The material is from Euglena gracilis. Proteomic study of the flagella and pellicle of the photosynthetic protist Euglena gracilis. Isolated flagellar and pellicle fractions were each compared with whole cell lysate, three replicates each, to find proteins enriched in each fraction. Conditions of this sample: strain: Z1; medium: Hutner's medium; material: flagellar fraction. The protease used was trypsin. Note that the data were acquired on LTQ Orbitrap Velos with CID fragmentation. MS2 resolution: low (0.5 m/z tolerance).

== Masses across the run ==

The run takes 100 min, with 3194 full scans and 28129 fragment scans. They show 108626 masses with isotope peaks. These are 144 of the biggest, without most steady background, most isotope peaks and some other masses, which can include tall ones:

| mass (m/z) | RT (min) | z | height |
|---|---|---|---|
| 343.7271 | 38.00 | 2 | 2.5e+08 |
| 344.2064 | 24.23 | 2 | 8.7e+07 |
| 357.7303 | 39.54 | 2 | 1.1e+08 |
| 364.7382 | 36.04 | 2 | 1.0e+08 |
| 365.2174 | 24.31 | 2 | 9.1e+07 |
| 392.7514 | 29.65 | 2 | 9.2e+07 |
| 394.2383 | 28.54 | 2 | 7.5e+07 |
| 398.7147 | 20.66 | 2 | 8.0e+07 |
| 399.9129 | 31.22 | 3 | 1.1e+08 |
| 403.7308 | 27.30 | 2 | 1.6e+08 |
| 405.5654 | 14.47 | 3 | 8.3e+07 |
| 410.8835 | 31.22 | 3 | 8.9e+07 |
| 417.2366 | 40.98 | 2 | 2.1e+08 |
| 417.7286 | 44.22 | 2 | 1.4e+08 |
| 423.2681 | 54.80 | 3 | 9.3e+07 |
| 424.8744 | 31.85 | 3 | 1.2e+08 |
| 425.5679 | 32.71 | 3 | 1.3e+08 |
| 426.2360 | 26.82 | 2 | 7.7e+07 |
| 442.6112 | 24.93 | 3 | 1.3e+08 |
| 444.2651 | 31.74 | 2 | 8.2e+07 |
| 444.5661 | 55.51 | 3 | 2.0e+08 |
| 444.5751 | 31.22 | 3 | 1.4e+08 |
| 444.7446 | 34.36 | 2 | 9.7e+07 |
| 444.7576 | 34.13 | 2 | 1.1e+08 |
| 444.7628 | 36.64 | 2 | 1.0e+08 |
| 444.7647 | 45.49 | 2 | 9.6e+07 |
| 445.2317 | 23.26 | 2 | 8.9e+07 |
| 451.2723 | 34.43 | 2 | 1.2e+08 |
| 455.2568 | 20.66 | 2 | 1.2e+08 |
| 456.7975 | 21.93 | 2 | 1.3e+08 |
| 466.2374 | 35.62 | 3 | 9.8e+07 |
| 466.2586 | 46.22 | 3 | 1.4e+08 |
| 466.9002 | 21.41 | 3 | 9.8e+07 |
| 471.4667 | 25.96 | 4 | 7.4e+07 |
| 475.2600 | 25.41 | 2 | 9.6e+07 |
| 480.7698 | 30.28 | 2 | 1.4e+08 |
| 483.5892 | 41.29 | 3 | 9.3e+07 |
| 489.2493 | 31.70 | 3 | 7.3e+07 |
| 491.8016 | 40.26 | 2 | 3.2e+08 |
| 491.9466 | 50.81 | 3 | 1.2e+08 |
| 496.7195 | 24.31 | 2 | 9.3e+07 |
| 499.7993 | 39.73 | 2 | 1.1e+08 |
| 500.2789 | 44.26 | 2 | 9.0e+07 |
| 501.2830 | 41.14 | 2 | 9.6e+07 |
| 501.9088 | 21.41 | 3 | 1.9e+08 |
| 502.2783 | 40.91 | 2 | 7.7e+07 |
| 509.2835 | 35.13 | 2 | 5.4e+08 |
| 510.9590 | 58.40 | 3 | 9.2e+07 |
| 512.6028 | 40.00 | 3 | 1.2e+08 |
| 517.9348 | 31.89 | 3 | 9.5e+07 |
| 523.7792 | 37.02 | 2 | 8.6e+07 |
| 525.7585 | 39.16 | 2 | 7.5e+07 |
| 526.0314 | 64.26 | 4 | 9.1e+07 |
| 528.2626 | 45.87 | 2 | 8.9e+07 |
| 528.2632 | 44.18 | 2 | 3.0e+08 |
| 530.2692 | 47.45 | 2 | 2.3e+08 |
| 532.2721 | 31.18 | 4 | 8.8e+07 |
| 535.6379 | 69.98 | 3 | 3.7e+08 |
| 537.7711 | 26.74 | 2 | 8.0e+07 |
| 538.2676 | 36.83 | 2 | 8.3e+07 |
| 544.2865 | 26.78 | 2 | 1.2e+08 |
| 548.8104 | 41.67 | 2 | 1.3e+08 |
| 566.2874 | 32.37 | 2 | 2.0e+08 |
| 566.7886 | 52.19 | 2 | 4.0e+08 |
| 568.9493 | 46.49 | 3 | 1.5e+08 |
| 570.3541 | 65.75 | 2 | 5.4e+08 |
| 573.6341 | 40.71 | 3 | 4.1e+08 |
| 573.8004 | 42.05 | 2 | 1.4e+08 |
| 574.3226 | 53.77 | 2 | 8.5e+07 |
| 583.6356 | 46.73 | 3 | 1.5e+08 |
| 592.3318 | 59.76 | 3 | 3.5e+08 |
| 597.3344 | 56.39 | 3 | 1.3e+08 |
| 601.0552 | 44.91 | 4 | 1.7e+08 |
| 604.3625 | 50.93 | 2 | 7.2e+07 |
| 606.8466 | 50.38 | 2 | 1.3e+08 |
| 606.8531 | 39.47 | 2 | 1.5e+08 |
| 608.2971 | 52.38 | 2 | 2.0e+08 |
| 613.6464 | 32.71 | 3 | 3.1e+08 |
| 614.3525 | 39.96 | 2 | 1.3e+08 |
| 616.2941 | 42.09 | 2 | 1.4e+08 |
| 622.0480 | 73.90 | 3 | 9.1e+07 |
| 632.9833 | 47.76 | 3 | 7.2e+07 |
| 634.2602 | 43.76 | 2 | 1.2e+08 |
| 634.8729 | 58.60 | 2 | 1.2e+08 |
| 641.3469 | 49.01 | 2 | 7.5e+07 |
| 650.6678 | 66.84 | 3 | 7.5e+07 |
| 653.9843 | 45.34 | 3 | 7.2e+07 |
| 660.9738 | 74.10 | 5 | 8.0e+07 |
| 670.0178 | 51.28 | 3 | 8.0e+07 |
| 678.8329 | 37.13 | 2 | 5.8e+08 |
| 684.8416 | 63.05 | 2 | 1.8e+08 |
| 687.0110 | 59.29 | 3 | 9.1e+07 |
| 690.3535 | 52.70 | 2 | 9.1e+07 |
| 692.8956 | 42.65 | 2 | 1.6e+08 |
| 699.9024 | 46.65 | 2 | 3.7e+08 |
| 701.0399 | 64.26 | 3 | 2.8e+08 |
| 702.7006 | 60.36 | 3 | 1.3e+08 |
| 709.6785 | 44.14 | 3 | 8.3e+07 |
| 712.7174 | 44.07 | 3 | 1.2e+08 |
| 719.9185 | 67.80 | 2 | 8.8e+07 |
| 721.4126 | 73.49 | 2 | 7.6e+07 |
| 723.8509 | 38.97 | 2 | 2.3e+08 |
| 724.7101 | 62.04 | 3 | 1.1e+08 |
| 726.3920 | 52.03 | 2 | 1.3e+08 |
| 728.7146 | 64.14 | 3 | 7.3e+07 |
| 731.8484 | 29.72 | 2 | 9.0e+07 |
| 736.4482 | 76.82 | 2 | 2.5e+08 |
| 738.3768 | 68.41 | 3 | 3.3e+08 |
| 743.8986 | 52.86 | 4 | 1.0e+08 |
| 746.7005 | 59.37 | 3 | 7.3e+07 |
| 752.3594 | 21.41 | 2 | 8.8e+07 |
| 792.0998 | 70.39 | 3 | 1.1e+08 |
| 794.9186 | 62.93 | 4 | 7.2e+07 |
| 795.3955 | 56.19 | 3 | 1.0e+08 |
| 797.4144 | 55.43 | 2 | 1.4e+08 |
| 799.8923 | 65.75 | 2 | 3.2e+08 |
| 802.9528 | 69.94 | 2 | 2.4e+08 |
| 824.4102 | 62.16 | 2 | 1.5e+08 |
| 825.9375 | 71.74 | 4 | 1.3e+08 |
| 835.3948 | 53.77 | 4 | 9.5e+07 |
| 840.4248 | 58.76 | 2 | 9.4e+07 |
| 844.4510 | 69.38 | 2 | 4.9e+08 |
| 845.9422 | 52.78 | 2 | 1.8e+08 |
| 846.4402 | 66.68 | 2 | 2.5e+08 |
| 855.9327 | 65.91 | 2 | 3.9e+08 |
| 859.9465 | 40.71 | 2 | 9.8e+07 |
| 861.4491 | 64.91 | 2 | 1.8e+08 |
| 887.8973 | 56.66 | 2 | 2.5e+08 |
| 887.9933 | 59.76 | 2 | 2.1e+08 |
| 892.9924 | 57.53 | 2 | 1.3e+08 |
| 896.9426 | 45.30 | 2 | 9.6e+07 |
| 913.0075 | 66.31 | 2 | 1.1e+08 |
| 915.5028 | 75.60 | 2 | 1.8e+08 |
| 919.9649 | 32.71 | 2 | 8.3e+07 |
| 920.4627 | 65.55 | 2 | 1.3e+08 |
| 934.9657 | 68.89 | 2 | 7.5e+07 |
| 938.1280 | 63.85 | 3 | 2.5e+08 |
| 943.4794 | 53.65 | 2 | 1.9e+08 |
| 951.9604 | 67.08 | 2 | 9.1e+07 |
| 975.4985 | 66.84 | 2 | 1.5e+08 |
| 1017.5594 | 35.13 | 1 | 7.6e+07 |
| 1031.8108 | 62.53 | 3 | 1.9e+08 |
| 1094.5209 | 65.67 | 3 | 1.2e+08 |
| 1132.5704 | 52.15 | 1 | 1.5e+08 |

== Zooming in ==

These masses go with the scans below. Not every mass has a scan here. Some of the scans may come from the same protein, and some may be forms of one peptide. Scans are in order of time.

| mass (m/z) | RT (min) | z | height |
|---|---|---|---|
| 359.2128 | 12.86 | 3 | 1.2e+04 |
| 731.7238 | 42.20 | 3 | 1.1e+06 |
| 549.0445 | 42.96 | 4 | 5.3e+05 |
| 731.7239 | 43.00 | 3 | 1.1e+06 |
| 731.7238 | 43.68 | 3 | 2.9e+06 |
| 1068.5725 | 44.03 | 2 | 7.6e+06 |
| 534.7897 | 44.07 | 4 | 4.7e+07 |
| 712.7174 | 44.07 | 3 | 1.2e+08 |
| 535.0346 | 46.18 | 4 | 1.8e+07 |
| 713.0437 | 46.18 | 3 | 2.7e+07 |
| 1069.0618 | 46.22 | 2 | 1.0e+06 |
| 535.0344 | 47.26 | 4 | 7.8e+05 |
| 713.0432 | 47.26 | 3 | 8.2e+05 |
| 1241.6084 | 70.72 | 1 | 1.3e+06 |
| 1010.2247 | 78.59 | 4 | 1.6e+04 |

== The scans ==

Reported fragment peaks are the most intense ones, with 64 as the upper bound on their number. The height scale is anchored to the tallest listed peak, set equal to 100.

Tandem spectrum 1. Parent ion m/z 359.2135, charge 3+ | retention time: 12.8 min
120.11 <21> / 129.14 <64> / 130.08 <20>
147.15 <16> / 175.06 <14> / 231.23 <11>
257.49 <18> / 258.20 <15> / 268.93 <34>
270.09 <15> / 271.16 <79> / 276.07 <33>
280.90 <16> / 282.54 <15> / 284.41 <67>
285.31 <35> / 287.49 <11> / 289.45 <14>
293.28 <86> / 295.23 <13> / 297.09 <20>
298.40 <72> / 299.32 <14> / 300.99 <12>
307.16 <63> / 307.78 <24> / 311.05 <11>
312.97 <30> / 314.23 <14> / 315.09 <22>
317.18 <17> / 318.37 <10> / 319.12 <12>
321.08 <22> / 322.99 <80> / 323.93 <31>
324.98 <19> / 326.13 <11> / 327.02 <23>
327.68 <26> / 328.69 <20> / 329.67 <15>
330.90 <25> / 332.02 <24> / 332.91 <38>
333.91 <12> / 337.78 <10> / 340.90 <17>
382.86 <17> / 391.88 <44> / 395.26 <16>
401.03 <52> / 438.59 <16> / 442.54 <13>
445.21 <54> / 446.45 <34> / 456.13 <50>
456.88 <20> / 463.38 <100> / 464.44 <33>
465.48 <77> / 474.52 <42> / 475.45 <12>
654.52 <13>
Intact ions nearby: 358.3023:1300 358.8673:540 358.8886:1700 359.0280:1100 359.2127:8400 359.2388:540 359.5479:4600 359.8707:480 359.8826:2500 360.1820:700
Peptide matches:
* FKHTVSTKK - 0.99
Source protein: Glyceraldehyde-3-phosphate dehydrogenase (gapC, Q43311, Euglena gracilis)
Fragment annotation:
  463.38 y4+
  465.48 b8++
  129.14 y1-H2O+
  307.16 b5++
  401.03 y7++ or b7++
  276.07 b2+
  464.44 y4+ isotope
  120.11 imm F
  395.26 b3-H2O+
  147.15 y1+

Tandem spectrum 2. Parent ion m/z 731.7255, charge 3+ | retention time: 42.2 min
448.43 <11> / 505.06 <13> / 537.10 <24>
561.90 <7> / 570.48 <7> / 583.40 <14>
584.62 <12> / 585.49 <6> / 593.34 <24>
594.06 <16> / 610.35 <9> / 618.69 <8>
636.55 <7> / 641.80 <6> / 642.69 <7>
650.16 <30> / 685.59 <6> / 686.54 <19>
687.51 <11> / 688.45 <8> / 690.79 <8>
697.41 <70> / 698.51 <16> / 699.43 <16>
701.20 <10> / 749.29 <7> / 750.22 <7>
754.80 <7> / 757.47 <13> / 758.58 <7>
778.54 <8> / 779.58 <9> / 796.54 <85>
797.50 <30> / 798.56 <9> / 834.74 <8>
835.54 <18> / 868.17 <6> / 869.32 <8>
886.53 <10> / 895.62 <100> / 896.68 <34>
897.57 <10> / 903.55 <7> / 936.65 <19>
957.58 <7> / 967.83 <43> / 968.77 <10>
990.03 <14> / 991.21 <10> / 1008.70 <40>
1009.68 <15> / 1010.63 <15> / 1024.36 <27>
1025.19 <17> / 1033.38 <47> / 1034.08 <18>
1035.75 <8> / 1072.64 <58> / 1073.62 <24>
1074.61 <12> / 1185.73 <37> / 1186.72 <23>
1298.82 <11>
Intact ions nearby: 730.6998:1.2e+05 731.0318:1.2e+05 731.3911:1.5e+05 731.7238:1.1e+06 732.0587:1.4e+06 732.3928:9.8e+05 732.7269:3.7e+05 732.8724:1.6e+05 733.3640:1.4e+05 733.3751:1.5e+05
Peptide matches:
* KSD(+57.02)ANLAEADIIVVNGHEIK - 0.70
Source protein: Glyceraldehyde-3-phosphate dehydrogenase (gapC, Q43311, Euglena gracilis), if the peptide is right
Fragment annotation:
  895.62 y8+
  796.54 y7+
  697.41 y6+
  1072.64 b10+
  1033.38 y19++
  967.83 b18++
  1008.70 y9+
  1185.73 b11+
  896.68 y8+ isotope
  650.16 b12++
  797.50 y7+ isotope
  1024.36 b19++ or y19-H2O++
  537.10 b10++
  593.34 b11++
  1073.62 b10+ isotope
  1186.72 b11+ isotope
  686.54 b6+
  699.43 b13++
  698.51 y6+ isotope
  1009.68 y9+ isotope
  583.40 y5+
  757.47 b7+
  505.06 y9++
  448.43 y8++
  1298.82 b12+
  886.53 b8+
  834.74 b16++
  778.54 y7-H2O+
  957.58 b9+
  754.80 y14++
  758.58 b7+ isotope
  749.29 b14++
  868.17 y16++

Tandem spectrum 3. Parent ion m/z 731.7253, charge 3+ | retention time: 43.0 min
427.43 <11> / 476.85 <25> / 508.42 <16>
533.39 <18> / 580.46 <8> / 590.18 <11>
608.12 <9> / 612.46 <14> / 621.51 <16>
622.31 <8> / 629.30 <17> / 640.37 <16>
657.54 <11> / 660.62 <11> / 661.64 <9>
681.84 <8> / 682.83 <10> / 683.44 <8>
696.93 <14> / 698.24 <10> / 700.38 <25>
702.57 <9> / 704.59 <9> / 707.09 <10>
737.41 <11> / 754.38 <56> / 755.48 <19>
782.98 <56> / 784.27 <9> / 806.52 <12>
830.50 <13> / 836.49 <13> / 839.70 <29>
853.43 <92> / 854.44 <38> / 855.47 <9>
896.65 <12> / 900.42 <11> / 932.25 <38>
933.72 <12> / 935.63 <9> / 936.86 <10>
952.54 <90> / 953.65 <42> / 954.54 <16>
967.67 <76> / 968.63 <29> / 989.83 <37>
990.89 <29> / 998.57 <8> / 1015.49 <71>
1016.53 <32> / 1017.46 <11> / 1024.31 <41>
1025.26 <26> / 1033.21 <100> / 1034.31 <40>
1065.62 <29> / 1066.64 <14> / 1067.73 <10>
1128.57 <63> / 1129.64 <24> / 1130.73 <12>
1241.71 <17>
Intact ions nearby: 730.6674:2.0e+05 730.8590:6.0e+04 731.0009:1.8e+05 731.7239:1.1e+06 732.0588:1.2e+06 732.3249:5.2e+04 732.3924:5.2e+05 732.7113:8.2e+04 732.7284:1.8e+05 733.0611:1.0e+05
Peptide matches:
* KSDANLAEADIIVVNGH(+57.02)EIK - 0.45
* KSDANLAEADIIVVNGHE(+57.02)IK - 0.30
Positional isomers that this scan does not fully resolve.
Source protein: Glyceraldehyde-3-phosphate dehydrogenase (gapC, Q43311, Euglena gracilis), if the peptide is right
Fragment annotation (first sequence):
  1033.21 y19++
  853.43 y7+
  952.54 y8+
  967.67 b18++
  1015.49 b10+
  1128.57 b11+
  782.98 y14++
  754.38 y6+
  953.65 y8+ isotope
  1024.31 b19++
  854.44 y7+ isotope
  932.25 y17++
  989.83 y18++
  1016.53 b10+ isotope
  1065.62 y9+
  839.70 y15++
  476.85 y8++
  700.38 b7+
  1129.64 b11+ isotope
  755.48 y6+ isotope
  533.39 y9++
  1241.71 b12+
  629.30 b6+
  621.51 b12++
  640.37 y5+
  508.42 b10++
  1066.64 y9+ isotope
  836.49 y7-NH3+
  896.65 y16++
  737.41 y6-NH3+
  590.18 y10++
  427.43 y7++
  900.42 b9+
  682.83 y12++

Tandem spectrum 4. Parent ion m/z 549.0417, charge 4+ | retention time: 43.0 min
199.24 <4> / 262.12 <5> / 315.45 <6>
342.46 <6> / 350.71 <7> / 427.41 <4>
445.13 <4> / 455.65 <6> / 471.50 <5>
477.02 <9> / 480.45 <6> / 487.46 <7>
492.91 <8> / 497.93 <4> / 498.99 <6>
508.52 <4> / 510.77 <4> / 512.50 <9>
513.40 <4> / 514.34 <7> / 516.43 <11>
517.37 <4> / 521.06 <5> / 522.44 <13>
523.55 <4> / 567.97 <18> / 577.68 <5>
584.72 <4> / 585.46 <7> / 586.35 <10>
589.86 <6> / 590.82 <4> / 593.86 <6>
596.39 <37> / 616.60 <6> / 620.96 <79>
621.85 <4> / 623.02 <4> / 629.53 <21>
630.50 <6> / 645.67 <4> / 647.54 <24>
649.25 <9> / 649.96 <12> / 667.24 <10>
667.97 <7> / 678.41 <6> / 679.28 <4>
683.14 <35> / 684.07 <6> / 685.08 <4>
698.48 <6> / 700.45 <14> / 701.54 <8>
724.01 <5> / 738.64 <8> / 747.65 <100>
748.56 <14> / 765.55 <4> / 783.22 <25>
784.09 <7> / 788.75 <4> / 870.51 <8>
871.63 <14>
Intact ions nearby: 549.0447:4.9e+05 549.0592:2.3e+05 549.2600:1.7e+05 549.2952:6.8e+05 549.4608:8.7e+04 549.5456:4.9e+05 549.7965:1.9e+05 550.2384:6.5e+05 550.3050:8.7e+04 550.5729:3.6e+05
Peptide matches:
* KSDANLAEADIIVVNGH(+57.02)EIK - 0.40
* KSDANLAEADIIVVNGHE(+57.02)IK - 0.25
Positional isomers that this scan does not fully resolve.
Source protein: Glyceraldehyde-3-phosphate dehydrogenase (gapC, Q43311, Euglena gracilis), if the peptide is right
Fragment annotation (first sequence):
  747.65 y13++
  620.96 b12++
  683.14 y12++
  783.22 y14++
  647.54 y11++
  629.53 b6+
  700.45 b7+
  522.44 y14+++
  516.43 b5+
  477.02 y8++
  738.64 y13-H2O++
  701.54 b7+ isotope
  630.50 b6+ isotope
  508.52 b10++
  517.37 b5+ isotope

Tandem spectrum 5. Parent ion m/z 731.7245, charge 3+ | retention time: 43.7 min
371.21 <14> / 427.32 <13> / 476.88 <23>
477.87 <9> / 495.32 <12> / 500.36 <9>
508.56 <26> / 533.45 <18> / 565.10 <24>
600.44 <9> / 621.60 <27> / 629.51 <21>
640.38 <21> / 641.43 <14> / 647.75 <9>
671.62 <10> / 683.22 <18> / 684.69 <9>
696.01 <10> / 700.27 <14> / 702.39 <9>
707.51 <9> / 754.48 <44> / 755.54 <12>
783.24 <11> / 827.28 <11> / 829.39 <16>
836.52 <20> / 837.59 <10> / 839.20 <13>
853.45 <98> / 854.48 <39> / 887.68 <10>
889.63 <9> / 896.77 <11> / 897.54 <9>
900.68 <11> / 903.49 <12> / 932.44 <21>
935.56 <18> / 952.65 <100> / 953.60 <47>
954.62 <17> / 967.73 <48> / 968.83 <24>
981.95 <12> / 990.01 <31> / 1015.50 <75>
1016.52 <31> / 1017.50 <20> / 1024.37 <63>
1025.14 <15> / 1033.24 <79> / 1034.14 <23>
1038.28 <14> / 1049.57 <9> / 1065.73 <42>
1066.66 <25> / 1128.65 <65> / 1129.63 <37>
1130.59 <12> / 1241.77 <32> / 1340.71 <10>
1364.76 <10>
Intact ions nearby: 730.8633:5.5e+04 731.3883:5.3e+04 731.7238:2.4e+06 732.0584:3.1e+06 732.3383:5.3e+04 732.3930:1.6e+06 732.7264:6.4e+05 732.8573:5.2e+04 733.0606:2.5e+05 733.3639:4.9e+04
Peptide matches:
* KSDANLAEADIIVVNGH(+57.02)EIK - 0.55
* KSDANLAEADIIVVNGHE(+57.02)IK - 0.20
Positional isomers that this scan does not fully resolve.
Source protein: Glyceraldehyde-3-phosphate dehydrogenase (gapC, Q43311, Euglena gracilis), if the peptide is right
Fragment annotation (first sequence):
  952.65 y8+
  853.45 y7+
  1033.24 y19++
  1015.50 b10+
  1128.65 b11+
  1024.37 b19++
  967.73 b18++
  953.60 y8+ isotope
  754.48 y6+
  1065.73 y9+
  854.48 y7+ isotope
  1129.63 b11+ isotope
  1241.77 b12+
  990.01 y18++
  1016.52 b10+ isotope
  621.60 b12++
  508.56 b10++
  1066.66 y9+ isotope
  565.10 b11++
  476.88 y8++
  640.38 y5+
  629.51 b6+
  836.52 y7-NH3+
  935.56 y8-NH3+
  533.45 y9++
  829.39 b8+
  427.32 y7++
  755.54 y6+ isotope
  783.24 y14++
  896.77 y16++
  837.59 y7-NH3+ isotope
  1340.71 b13+
  1364.76 y12+
  887.68 y16-H2O++
  647.75 y11++

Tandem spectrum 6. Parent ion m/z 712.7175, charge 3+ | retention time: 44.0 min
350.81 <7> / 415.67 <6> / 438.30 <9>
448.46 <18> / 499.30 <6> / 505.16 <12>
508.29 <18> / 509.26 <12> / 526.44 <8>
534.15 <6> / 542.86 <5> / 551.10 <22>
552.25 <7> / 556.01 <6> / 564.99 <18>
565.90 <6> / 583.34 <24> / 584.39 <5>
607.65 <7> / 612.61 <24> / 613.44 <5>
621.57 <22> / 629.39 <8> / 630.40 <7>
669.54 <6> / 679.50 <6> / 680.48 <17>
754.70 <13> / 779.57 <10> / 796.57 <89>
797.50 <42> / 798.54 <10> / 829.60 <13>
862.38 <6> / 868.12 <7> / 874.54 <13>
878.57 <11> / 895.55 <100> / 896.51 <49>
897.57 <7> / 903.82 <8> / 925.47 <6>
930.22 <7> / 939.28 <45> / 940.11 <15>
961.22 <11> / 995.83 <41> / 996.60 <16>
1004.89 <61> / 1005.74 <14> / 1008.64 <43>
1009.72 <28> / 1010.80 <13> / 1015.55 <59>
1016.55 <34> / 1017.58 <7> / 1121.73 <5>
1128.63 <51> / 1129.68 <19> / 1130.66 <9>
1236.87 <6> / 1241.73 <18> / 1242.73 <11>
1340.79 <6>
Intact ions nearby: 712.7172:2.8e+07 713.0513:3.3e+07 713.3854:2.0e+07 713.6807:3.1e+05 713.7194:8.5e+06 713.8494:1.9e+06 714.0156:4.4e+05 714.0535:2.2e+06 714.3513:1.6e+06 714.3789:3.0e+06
Peptide matches:
* KSDANLAEADIIVVNGHEIK - 0.99
Source protein: Glyceraldehyde-3-phosphate dehydrogenase (gapC, Q43311, Euglena gracilis)
Fragment annotation:
  895.55 y8+
  796.57 y7+
  1004.89 y19++
  1015.55 b10+
  1128.63 b11+
  896.51 y8+ isotope
  939.28 b18++
  1008.64 y9+
  797.50 y7+ isotope
  995.83 b19++
  1016.55 b10+ isotope
  1009.72 y9+ isotope
  612.61 b12-H2O++
  583.34 y5+
  621.57 b12++
  1129.68 b11+ isotope
  564.99 b11++
  508.29 b10++ or y4-H2O+
  1241.73 b12+
  448.46 y8++
  680.48 y6-NH3+
  829.60 b8+
  874.54 b17++
  754.70 y14++
  961.22 y18++
  1242.73 b12+ isotope
  878.57 y8-NH3+
  629.39 b6+
  526.44 y4+
  903.82 y17++
  930.22 b18-H2O++
  350.81 b7++
  868.12 y16++
  1236.87 y11+
  679.50 y6-H2O+
  556.01 b11-H2O++
  1340.79 b13+
  1121.73 y10+
  584.39 y5+ isotope

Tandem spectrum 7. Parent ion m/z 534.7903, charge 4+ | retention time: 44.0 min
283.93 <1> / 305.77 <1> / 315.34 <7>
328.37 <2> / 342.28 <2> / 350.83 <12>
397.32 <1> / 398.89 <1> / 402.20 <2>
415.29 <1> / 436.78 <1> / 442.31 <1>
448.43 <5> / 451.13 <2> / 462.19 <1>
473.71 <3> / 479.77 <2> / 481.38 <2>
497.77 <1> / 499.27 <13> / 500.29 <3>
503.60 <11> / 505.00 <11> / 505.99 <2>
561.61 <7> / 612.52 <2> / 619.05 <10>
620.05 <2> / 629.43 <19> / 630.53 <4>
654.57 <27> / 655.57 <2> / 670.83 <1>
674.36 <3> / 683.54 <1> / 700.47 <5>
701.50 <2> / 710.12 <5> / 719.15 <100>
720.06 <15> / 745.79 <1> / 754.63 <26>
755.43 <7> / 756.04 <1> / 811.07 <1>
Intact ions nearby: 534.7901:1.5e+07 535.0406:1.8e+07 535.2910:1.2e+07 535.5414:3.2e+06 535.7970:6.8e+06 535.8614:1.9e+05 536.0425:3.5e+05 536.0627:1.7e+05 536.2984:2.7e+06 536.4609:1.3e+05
Same neutral mass as scan 6, at another charge and at about the same time. Shared peaks include that scan's b6+, b7++, y8++ and y14++.
Peptide matches:
* KSDANLAEADIIVVNGHEIK - 0.99
Source protein: Glyceraldehyde-3-phosphate dehydrogenase (gapC, Q43311, Euglena gracilis)
Fragment annotation:
  719.15 y13++
  654.57 y12++
  754.63 y14++
  629.43 b6+
  499.27 b5-NH3+ or b10-H2O++
  350.83 b7++
  503.60 y14+++
  505.00 y9++
  619.05 y11++
  561.61 y10++
  315.34 b6++
  700.47 b7+
  448.43 y8++
  630.53 b6+ isotope
  701.50 b7+ isotope

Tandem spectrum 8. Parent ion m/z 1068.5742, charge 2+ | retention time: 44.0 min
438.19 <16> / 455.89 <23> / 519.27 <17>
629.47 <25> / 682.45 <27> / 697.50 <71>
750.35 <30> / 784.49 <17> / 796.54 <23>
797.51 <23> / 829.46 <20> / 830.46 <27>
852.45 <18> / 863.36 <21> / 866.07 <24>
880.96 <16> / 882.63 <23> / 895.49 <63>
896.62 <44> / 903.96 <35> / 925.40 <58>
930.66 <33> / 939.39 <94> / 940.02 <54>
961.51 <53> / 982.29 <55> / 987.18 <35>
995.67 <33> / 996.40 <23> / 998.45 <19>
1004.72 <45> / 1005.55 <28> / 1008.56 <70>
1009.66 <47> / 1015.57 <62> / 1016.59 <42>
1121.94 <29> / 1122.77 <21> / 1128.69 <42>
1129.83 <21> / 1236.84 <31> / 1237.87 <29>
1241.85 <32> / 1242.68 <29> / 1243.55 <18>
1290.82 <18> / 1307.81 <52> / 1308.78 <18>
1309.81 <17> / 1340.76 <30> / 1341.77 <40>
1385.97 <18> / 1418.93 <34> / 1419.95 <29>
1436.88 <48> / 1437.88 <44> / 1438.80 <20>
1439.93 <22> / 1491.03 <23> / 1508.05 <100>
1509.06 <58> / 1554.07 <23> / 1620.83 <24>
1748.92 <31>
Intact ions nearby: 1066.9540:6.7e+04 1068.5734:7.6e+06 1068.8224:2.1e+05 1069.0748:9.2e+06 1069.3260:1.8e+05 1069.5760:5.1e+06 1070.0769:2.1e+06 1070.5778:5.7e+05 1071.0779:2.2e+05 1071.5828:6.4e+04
The same neutral mass as scan 6, in a different charge state and at about the same time. Recurring here: scan 6's b12+, b13+, y7+, y8+, y9+, y10+, y11+ and y19++.
Peptide matches:
* KSDANLAEADIIVVNGHEIK - 0.99
Source protein: Glyceraldehyde-3-phosphate dehydrogenase (gapC, Q43311, Euglena gracilis)
Fragment annotation:
  1508.05 y14+
  697.50 y6+
  1008.56 y9+
  895.49 y8+
  1015.57 b10+
  1509.06 y14+ isotope
  1307.81 y12+
  1436.88 y13+
  1009.66 y9+ isotope
  1004.72 y19++
  1437.88 y13+ isotope
  896.62 y8+ isotope
  1016.59 b10+ isotope
  1128.69 b11+
  995.67 b19++ or y19-H2O++
  1241.85 b12+
  1236.84 y11+
  1340.76 b13+
  1121.94 y10+
  1242.68 b12+ isotope
  1237.87 y11+ isotope
  682.45 b7-H2O+
  629.47 b6+
  796.54 y7+
  882.63 b9-H2O+
  1439.93 b14+
  1122.77 y10+ isotope
  1129.83 b11+ isotope
  829.46 b8+
  998.45 b10-NH3+
  1290.82 y12-NH3+
  1308.78 y12+ isotope

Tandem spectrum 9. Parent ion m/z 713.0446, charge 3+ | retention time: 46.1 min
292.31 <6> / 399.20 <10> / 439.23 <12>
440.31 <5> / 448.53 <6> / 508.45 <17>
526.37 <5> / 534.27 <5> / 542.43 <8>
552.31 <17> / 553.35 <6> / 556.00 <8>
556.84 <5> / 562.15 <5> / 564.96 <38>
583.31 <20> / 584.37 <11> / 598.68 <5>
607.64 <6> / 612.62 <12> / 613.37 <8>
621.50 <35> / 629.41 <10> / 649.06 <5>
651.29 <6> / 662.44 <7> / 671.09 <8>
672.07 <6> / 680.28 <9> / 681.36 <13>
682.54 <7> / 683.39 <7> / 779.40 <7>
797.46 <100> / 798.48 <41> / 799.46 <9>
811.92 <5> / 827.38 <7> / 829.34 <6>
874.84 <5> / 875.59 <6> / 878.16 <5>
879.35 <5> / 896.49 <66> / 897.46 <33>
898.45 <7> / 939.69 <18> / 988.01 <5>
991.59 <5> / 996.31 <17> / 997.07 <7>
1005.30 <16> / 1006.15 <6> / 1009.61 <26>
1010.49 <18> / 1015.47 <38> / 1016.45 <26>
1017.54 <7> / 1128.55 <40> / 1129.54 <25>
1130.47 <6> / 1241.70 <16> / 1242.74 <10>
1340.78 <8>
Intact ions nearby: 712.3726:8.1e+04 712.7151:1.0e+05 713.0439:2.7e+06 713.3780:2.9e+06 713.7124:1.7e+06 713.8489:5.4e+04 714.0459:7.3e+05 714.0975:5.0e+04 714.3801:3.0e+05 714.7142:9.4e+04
Relative to scan 8, this peptide measures about 0.98 Da heavier. Shared peaks include scan 8's b6+, b8+, b10+, b11+, b12+ and b13+.
Peptide matches:
* KSDANLAEADIIVVN(+0.98)GHEIK - 0.98
Source protein: Glyceraldehyde-3-phosphate dehydrogenase (gapC, Q43311, Euglena gracilis)
Fragment annotation:
  797.46 y7+
  896.49 y8+
  798.48 y7+ isotope
  1128.55 b11+
  564.96 b11++
  1015.47 b10+
  621.50 b12++
  897.46 y8+ isotope
  1009.61 y9+
  1016.45 b10+ isotope
  1129.54 b11+ isotope
  583.31 y5+
  939.69 b18++
  1010.49 y9+ isotope
  508.45 b10++
  996.31 b19++ or y19-H2O++
  1241.70 b12+
  1005.30 y19++
  681.36 y6-NH3+
  399.20 y7++
  1242.74 b12+ isotope
  629.41 b6+
  680.28 y6-H2O+
  671.09 b13++
  1340.78 b13+
  683.39 b7-NH3+
  779.40 y7-H2O+
  682.54 y6-NH3+ isotope
  829.34 b8+
  292.31 y5++
  526.37 y4+
  811.92 y15++
  991.59 y9-H2O+

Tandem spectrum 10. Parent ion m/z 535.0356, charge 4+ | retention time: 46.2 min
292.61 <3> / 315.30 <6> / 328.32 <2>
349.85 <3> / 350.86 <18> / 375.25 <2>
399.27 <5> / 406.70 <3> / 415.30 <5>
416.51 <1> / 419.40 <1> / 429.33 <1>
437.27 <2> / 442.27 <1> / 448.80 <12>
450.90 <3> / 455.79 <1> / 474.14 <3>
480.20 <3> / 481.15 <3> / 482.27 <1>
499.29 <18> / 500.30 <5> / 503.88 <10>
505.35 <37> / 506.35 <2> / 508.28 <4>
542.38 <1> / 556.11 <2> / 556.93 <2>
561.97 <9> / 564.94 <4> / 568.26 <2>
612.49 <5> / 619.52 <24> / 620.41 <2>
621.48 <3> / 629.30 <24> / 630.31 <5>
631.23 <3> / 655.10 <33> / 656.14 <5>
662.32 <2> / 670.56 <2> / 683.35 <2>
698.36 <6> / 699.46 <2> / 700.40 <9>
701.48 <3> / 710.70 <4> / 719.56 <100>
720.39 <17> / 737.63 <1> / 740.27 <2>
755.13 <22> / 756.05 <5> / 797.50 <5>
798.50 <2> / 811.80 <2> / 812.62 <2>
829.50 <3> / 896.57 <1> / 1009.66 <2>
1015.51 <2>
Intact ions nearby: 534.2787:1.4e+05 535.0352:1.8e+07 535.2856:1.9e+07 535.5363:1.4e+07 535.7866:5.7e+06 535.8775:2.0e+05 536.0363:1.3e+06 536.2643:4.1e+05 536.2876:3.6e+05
The same neutral mass as scan 9, in a different charge state and at about the same time. Shared peaks include that scan's b6+, b8+, b10+, b11++ and b12++.
Peptide matches:
* KSDANLAEADIIVVN(+0.98)GHEIK - 0.80
Source protein: Glyceraldehyde-3-phosphate dehydrogenase (gapC, Q43311, Euglena gracilis), if the peptide is right
Fragment annotation:
  719.56 y13++
  505.35 y9++
  655.10 y12++
  619.52 y11++
  629.30 b6+
  755.13 y14++
  499.29 b5-NH3+ or b10-H2O++
  350.86 b7++
  448.80 y8++
  503.88 y14+++
  561.97 y10++
  700.40 b7+
  698.36 y6+
  630.31 b6+ isotope
  564.94 b11++
  829.50 b8+
  621.48 b12++
  701.48 b7+ isotope
  683.35 b7-NH3+
  699.46 y6+ isotope
  1015.51 b10+

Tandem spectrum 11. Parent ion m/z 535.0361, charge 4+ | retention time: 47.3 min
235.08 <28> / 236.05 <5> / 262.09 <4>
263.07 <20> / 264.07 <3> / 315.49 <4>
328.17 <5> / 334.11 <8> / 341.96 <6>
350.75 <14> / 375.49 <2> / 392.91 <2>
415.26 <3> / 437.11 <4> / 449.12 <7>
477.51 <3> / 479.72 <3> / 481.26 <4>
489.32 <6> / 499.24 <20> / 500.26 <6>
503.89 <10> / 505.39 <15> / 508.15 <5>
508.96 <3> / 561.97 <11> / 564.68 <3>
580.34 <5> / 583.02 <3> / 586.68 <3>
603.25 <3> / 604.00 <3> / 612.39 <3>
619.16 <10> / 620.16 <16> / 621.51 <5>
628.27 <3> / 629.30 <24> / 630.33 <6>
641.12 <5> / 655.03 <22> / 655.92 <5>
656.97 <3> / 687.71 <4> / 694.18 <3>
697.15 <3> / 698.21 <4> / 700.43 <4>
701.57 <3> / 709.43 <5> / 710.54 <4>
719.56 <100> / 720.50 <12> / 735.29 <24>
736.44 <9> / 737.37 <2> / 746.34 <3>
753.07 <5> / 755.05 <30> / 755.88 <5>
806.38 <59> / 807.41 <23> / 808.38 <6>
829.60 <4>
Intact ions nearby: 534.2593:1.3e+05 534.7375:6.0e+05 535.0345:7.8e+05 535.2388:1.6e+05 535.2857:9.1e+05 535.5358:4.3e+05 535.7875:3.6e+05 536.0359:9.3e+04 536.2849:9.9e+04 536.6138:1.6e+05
Relative to scan 7, this peptide measures about 0.98 Da heavier. Recurring here: scan 7's b7++, y9++, y10++, y11++, y12++, y13++, y14++ and y14+++.
Peptide matches:
* KSDANLAEADIIVVN(+0.98)GHEIK - 0.90
Source protein: Glyceraldehyde-3-phosphate dehydrogenase (gapC, Q43311, Euglena gracilis)
Fragment annotation:
  719.56 y13++
  806.38 b16++
  755.05 y14++
  629.30 b6+
  655.03 y12++
  499.24 b5-NH3+ or b10-H2O++
  505.39 y9++
  350.75 b7++
  561.97 y10++
  503.89 y14+++
  619.16 y11++
  630.33 b6+ isotope
  700.43 b7+

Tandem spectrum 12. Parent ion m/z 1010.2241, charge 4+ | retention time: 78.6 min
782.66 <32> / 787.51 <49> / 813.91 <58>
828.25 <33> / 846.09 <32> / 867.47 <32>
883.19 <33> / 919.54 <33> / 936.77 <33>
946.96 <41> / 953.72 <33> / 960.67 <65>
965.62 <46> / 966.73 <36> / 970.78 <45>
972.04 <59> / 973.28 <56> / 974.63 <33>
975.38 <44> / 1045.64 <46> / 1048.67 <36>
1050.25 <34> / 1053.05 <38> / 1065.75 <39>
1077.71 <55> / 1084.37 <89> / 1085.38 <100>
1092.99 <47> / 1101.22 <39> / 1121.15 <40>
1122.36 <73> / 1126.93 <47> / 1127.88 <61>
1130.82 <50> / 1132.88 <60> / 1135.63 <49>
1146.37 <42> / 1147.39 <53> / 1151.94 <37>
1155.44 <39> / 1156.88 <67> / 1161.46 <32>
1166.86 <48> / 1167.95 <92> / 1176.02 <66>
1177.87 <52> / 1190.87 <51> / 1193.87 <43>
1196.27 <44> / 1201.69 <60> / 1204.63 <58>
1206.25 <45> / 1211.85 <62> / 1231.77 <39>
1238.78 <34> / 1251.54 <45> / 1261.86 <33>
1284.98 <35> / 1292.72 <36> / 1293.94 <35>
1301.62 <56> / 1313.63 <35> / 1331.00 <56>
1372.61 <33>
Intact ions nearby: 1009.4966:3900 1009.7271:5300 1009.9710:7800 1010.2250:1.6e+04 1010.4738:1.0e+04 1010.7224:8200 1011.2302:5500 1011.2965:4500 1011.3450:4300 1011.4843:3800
Peptide matches:
* MVFQALC(+57.02)DQGLLGTTFDVVGVVDM(+15.99)ATDADYFAYQMK at M+2 - 0.55
* M(+15.99)VFQALC(+57.02)DQGLLGTTFDVVGVVDMATDADYFAYQMK at M+2 - 0.05
* MVFQALC(+57.02)DQGLLGTTFDVVGVVDMATDADYFAYQM(+15.99)K at M+2 - 0.05
Positional isomers that this scan does not fully resolve.
Source protein: Glyceraldehyde-3-phosphate dehydrogenase (gapC, Q43311, Euglena gracilis), if the peptide is right
Fragment annotation (first sequence):
  787.51 y6+
  1251.54 y10+
  1048.67 b19++

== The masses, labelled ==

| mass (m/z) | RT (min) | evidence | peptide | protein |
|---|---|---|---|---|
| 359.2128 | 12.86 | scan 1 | FKHTVSTKK | gapC |
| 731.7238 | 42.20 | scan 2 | KSD(+57.02)ANLAEADIIVVNGHEIK (uncertain) | gapC, if the peptide is right |
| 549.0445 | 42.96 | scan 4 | KSDANLAEADIIVVNGH(+57.02)EIK (only a guess) | gapC, if the peptide is right |
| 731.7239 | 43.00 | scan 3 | KSDANLAEADIIVVNGH(+57.02)EIK (only a guess) | gapC, if the peptide is right |
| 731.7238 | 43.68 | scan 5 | KSDANLAEADIIVVNGH(+57.02)EIK (uncertain) | gapC, if the peptide is right |
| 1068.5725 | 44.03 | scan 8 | KSDANLAEADIIVVNGHEIK | gapC |
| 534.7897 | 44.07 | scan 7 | KSDANLAEADIIVVNGHEIK | gapC |
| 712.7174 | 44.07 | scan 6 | KSDANLAEADIIVVNGHEIK | gapC |
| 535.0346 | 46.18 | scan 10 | KSDANLAEADIIVVN(+0.98)GHEIK (uncertain) | gapC, if the peptide is right |
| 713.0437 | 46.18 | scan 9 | KSDANLAEADIIVVN(+0.98)GHEIK | gapC |
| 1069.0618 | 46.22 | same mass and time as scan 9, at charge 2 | KSDANLAEADIIVVN(+0.98)GHEIK | gapC |
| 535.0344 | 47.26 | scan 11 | KSDANLAEADIIVVN(+0.98)GHEIK | gapC |
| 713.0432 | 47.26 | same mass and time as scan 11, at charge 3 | KSDANLAEADIIVVN(+0.98)GHEIK | gapC |
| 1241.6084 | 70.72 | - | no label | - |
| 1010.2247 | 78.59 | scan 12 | MVFQALC(+57.02)DQGLLGTTFDVVGVVDM(+15.99)ATDADYFAYQMK at M+2 (uncertain) | gapC, if the peptide is right |

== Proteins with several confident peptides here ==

- Scans 1, 6, 7, 8, 9 and 11: 2 peptides of Glyceraldehyde-3-phosphate dehydrogenase (gapC, Q43311, Euglena gracilis). These scans cover residues 60-87 of its 353 residues. Scans 2, 3, 4, 5, 10 and 12 may belong here too.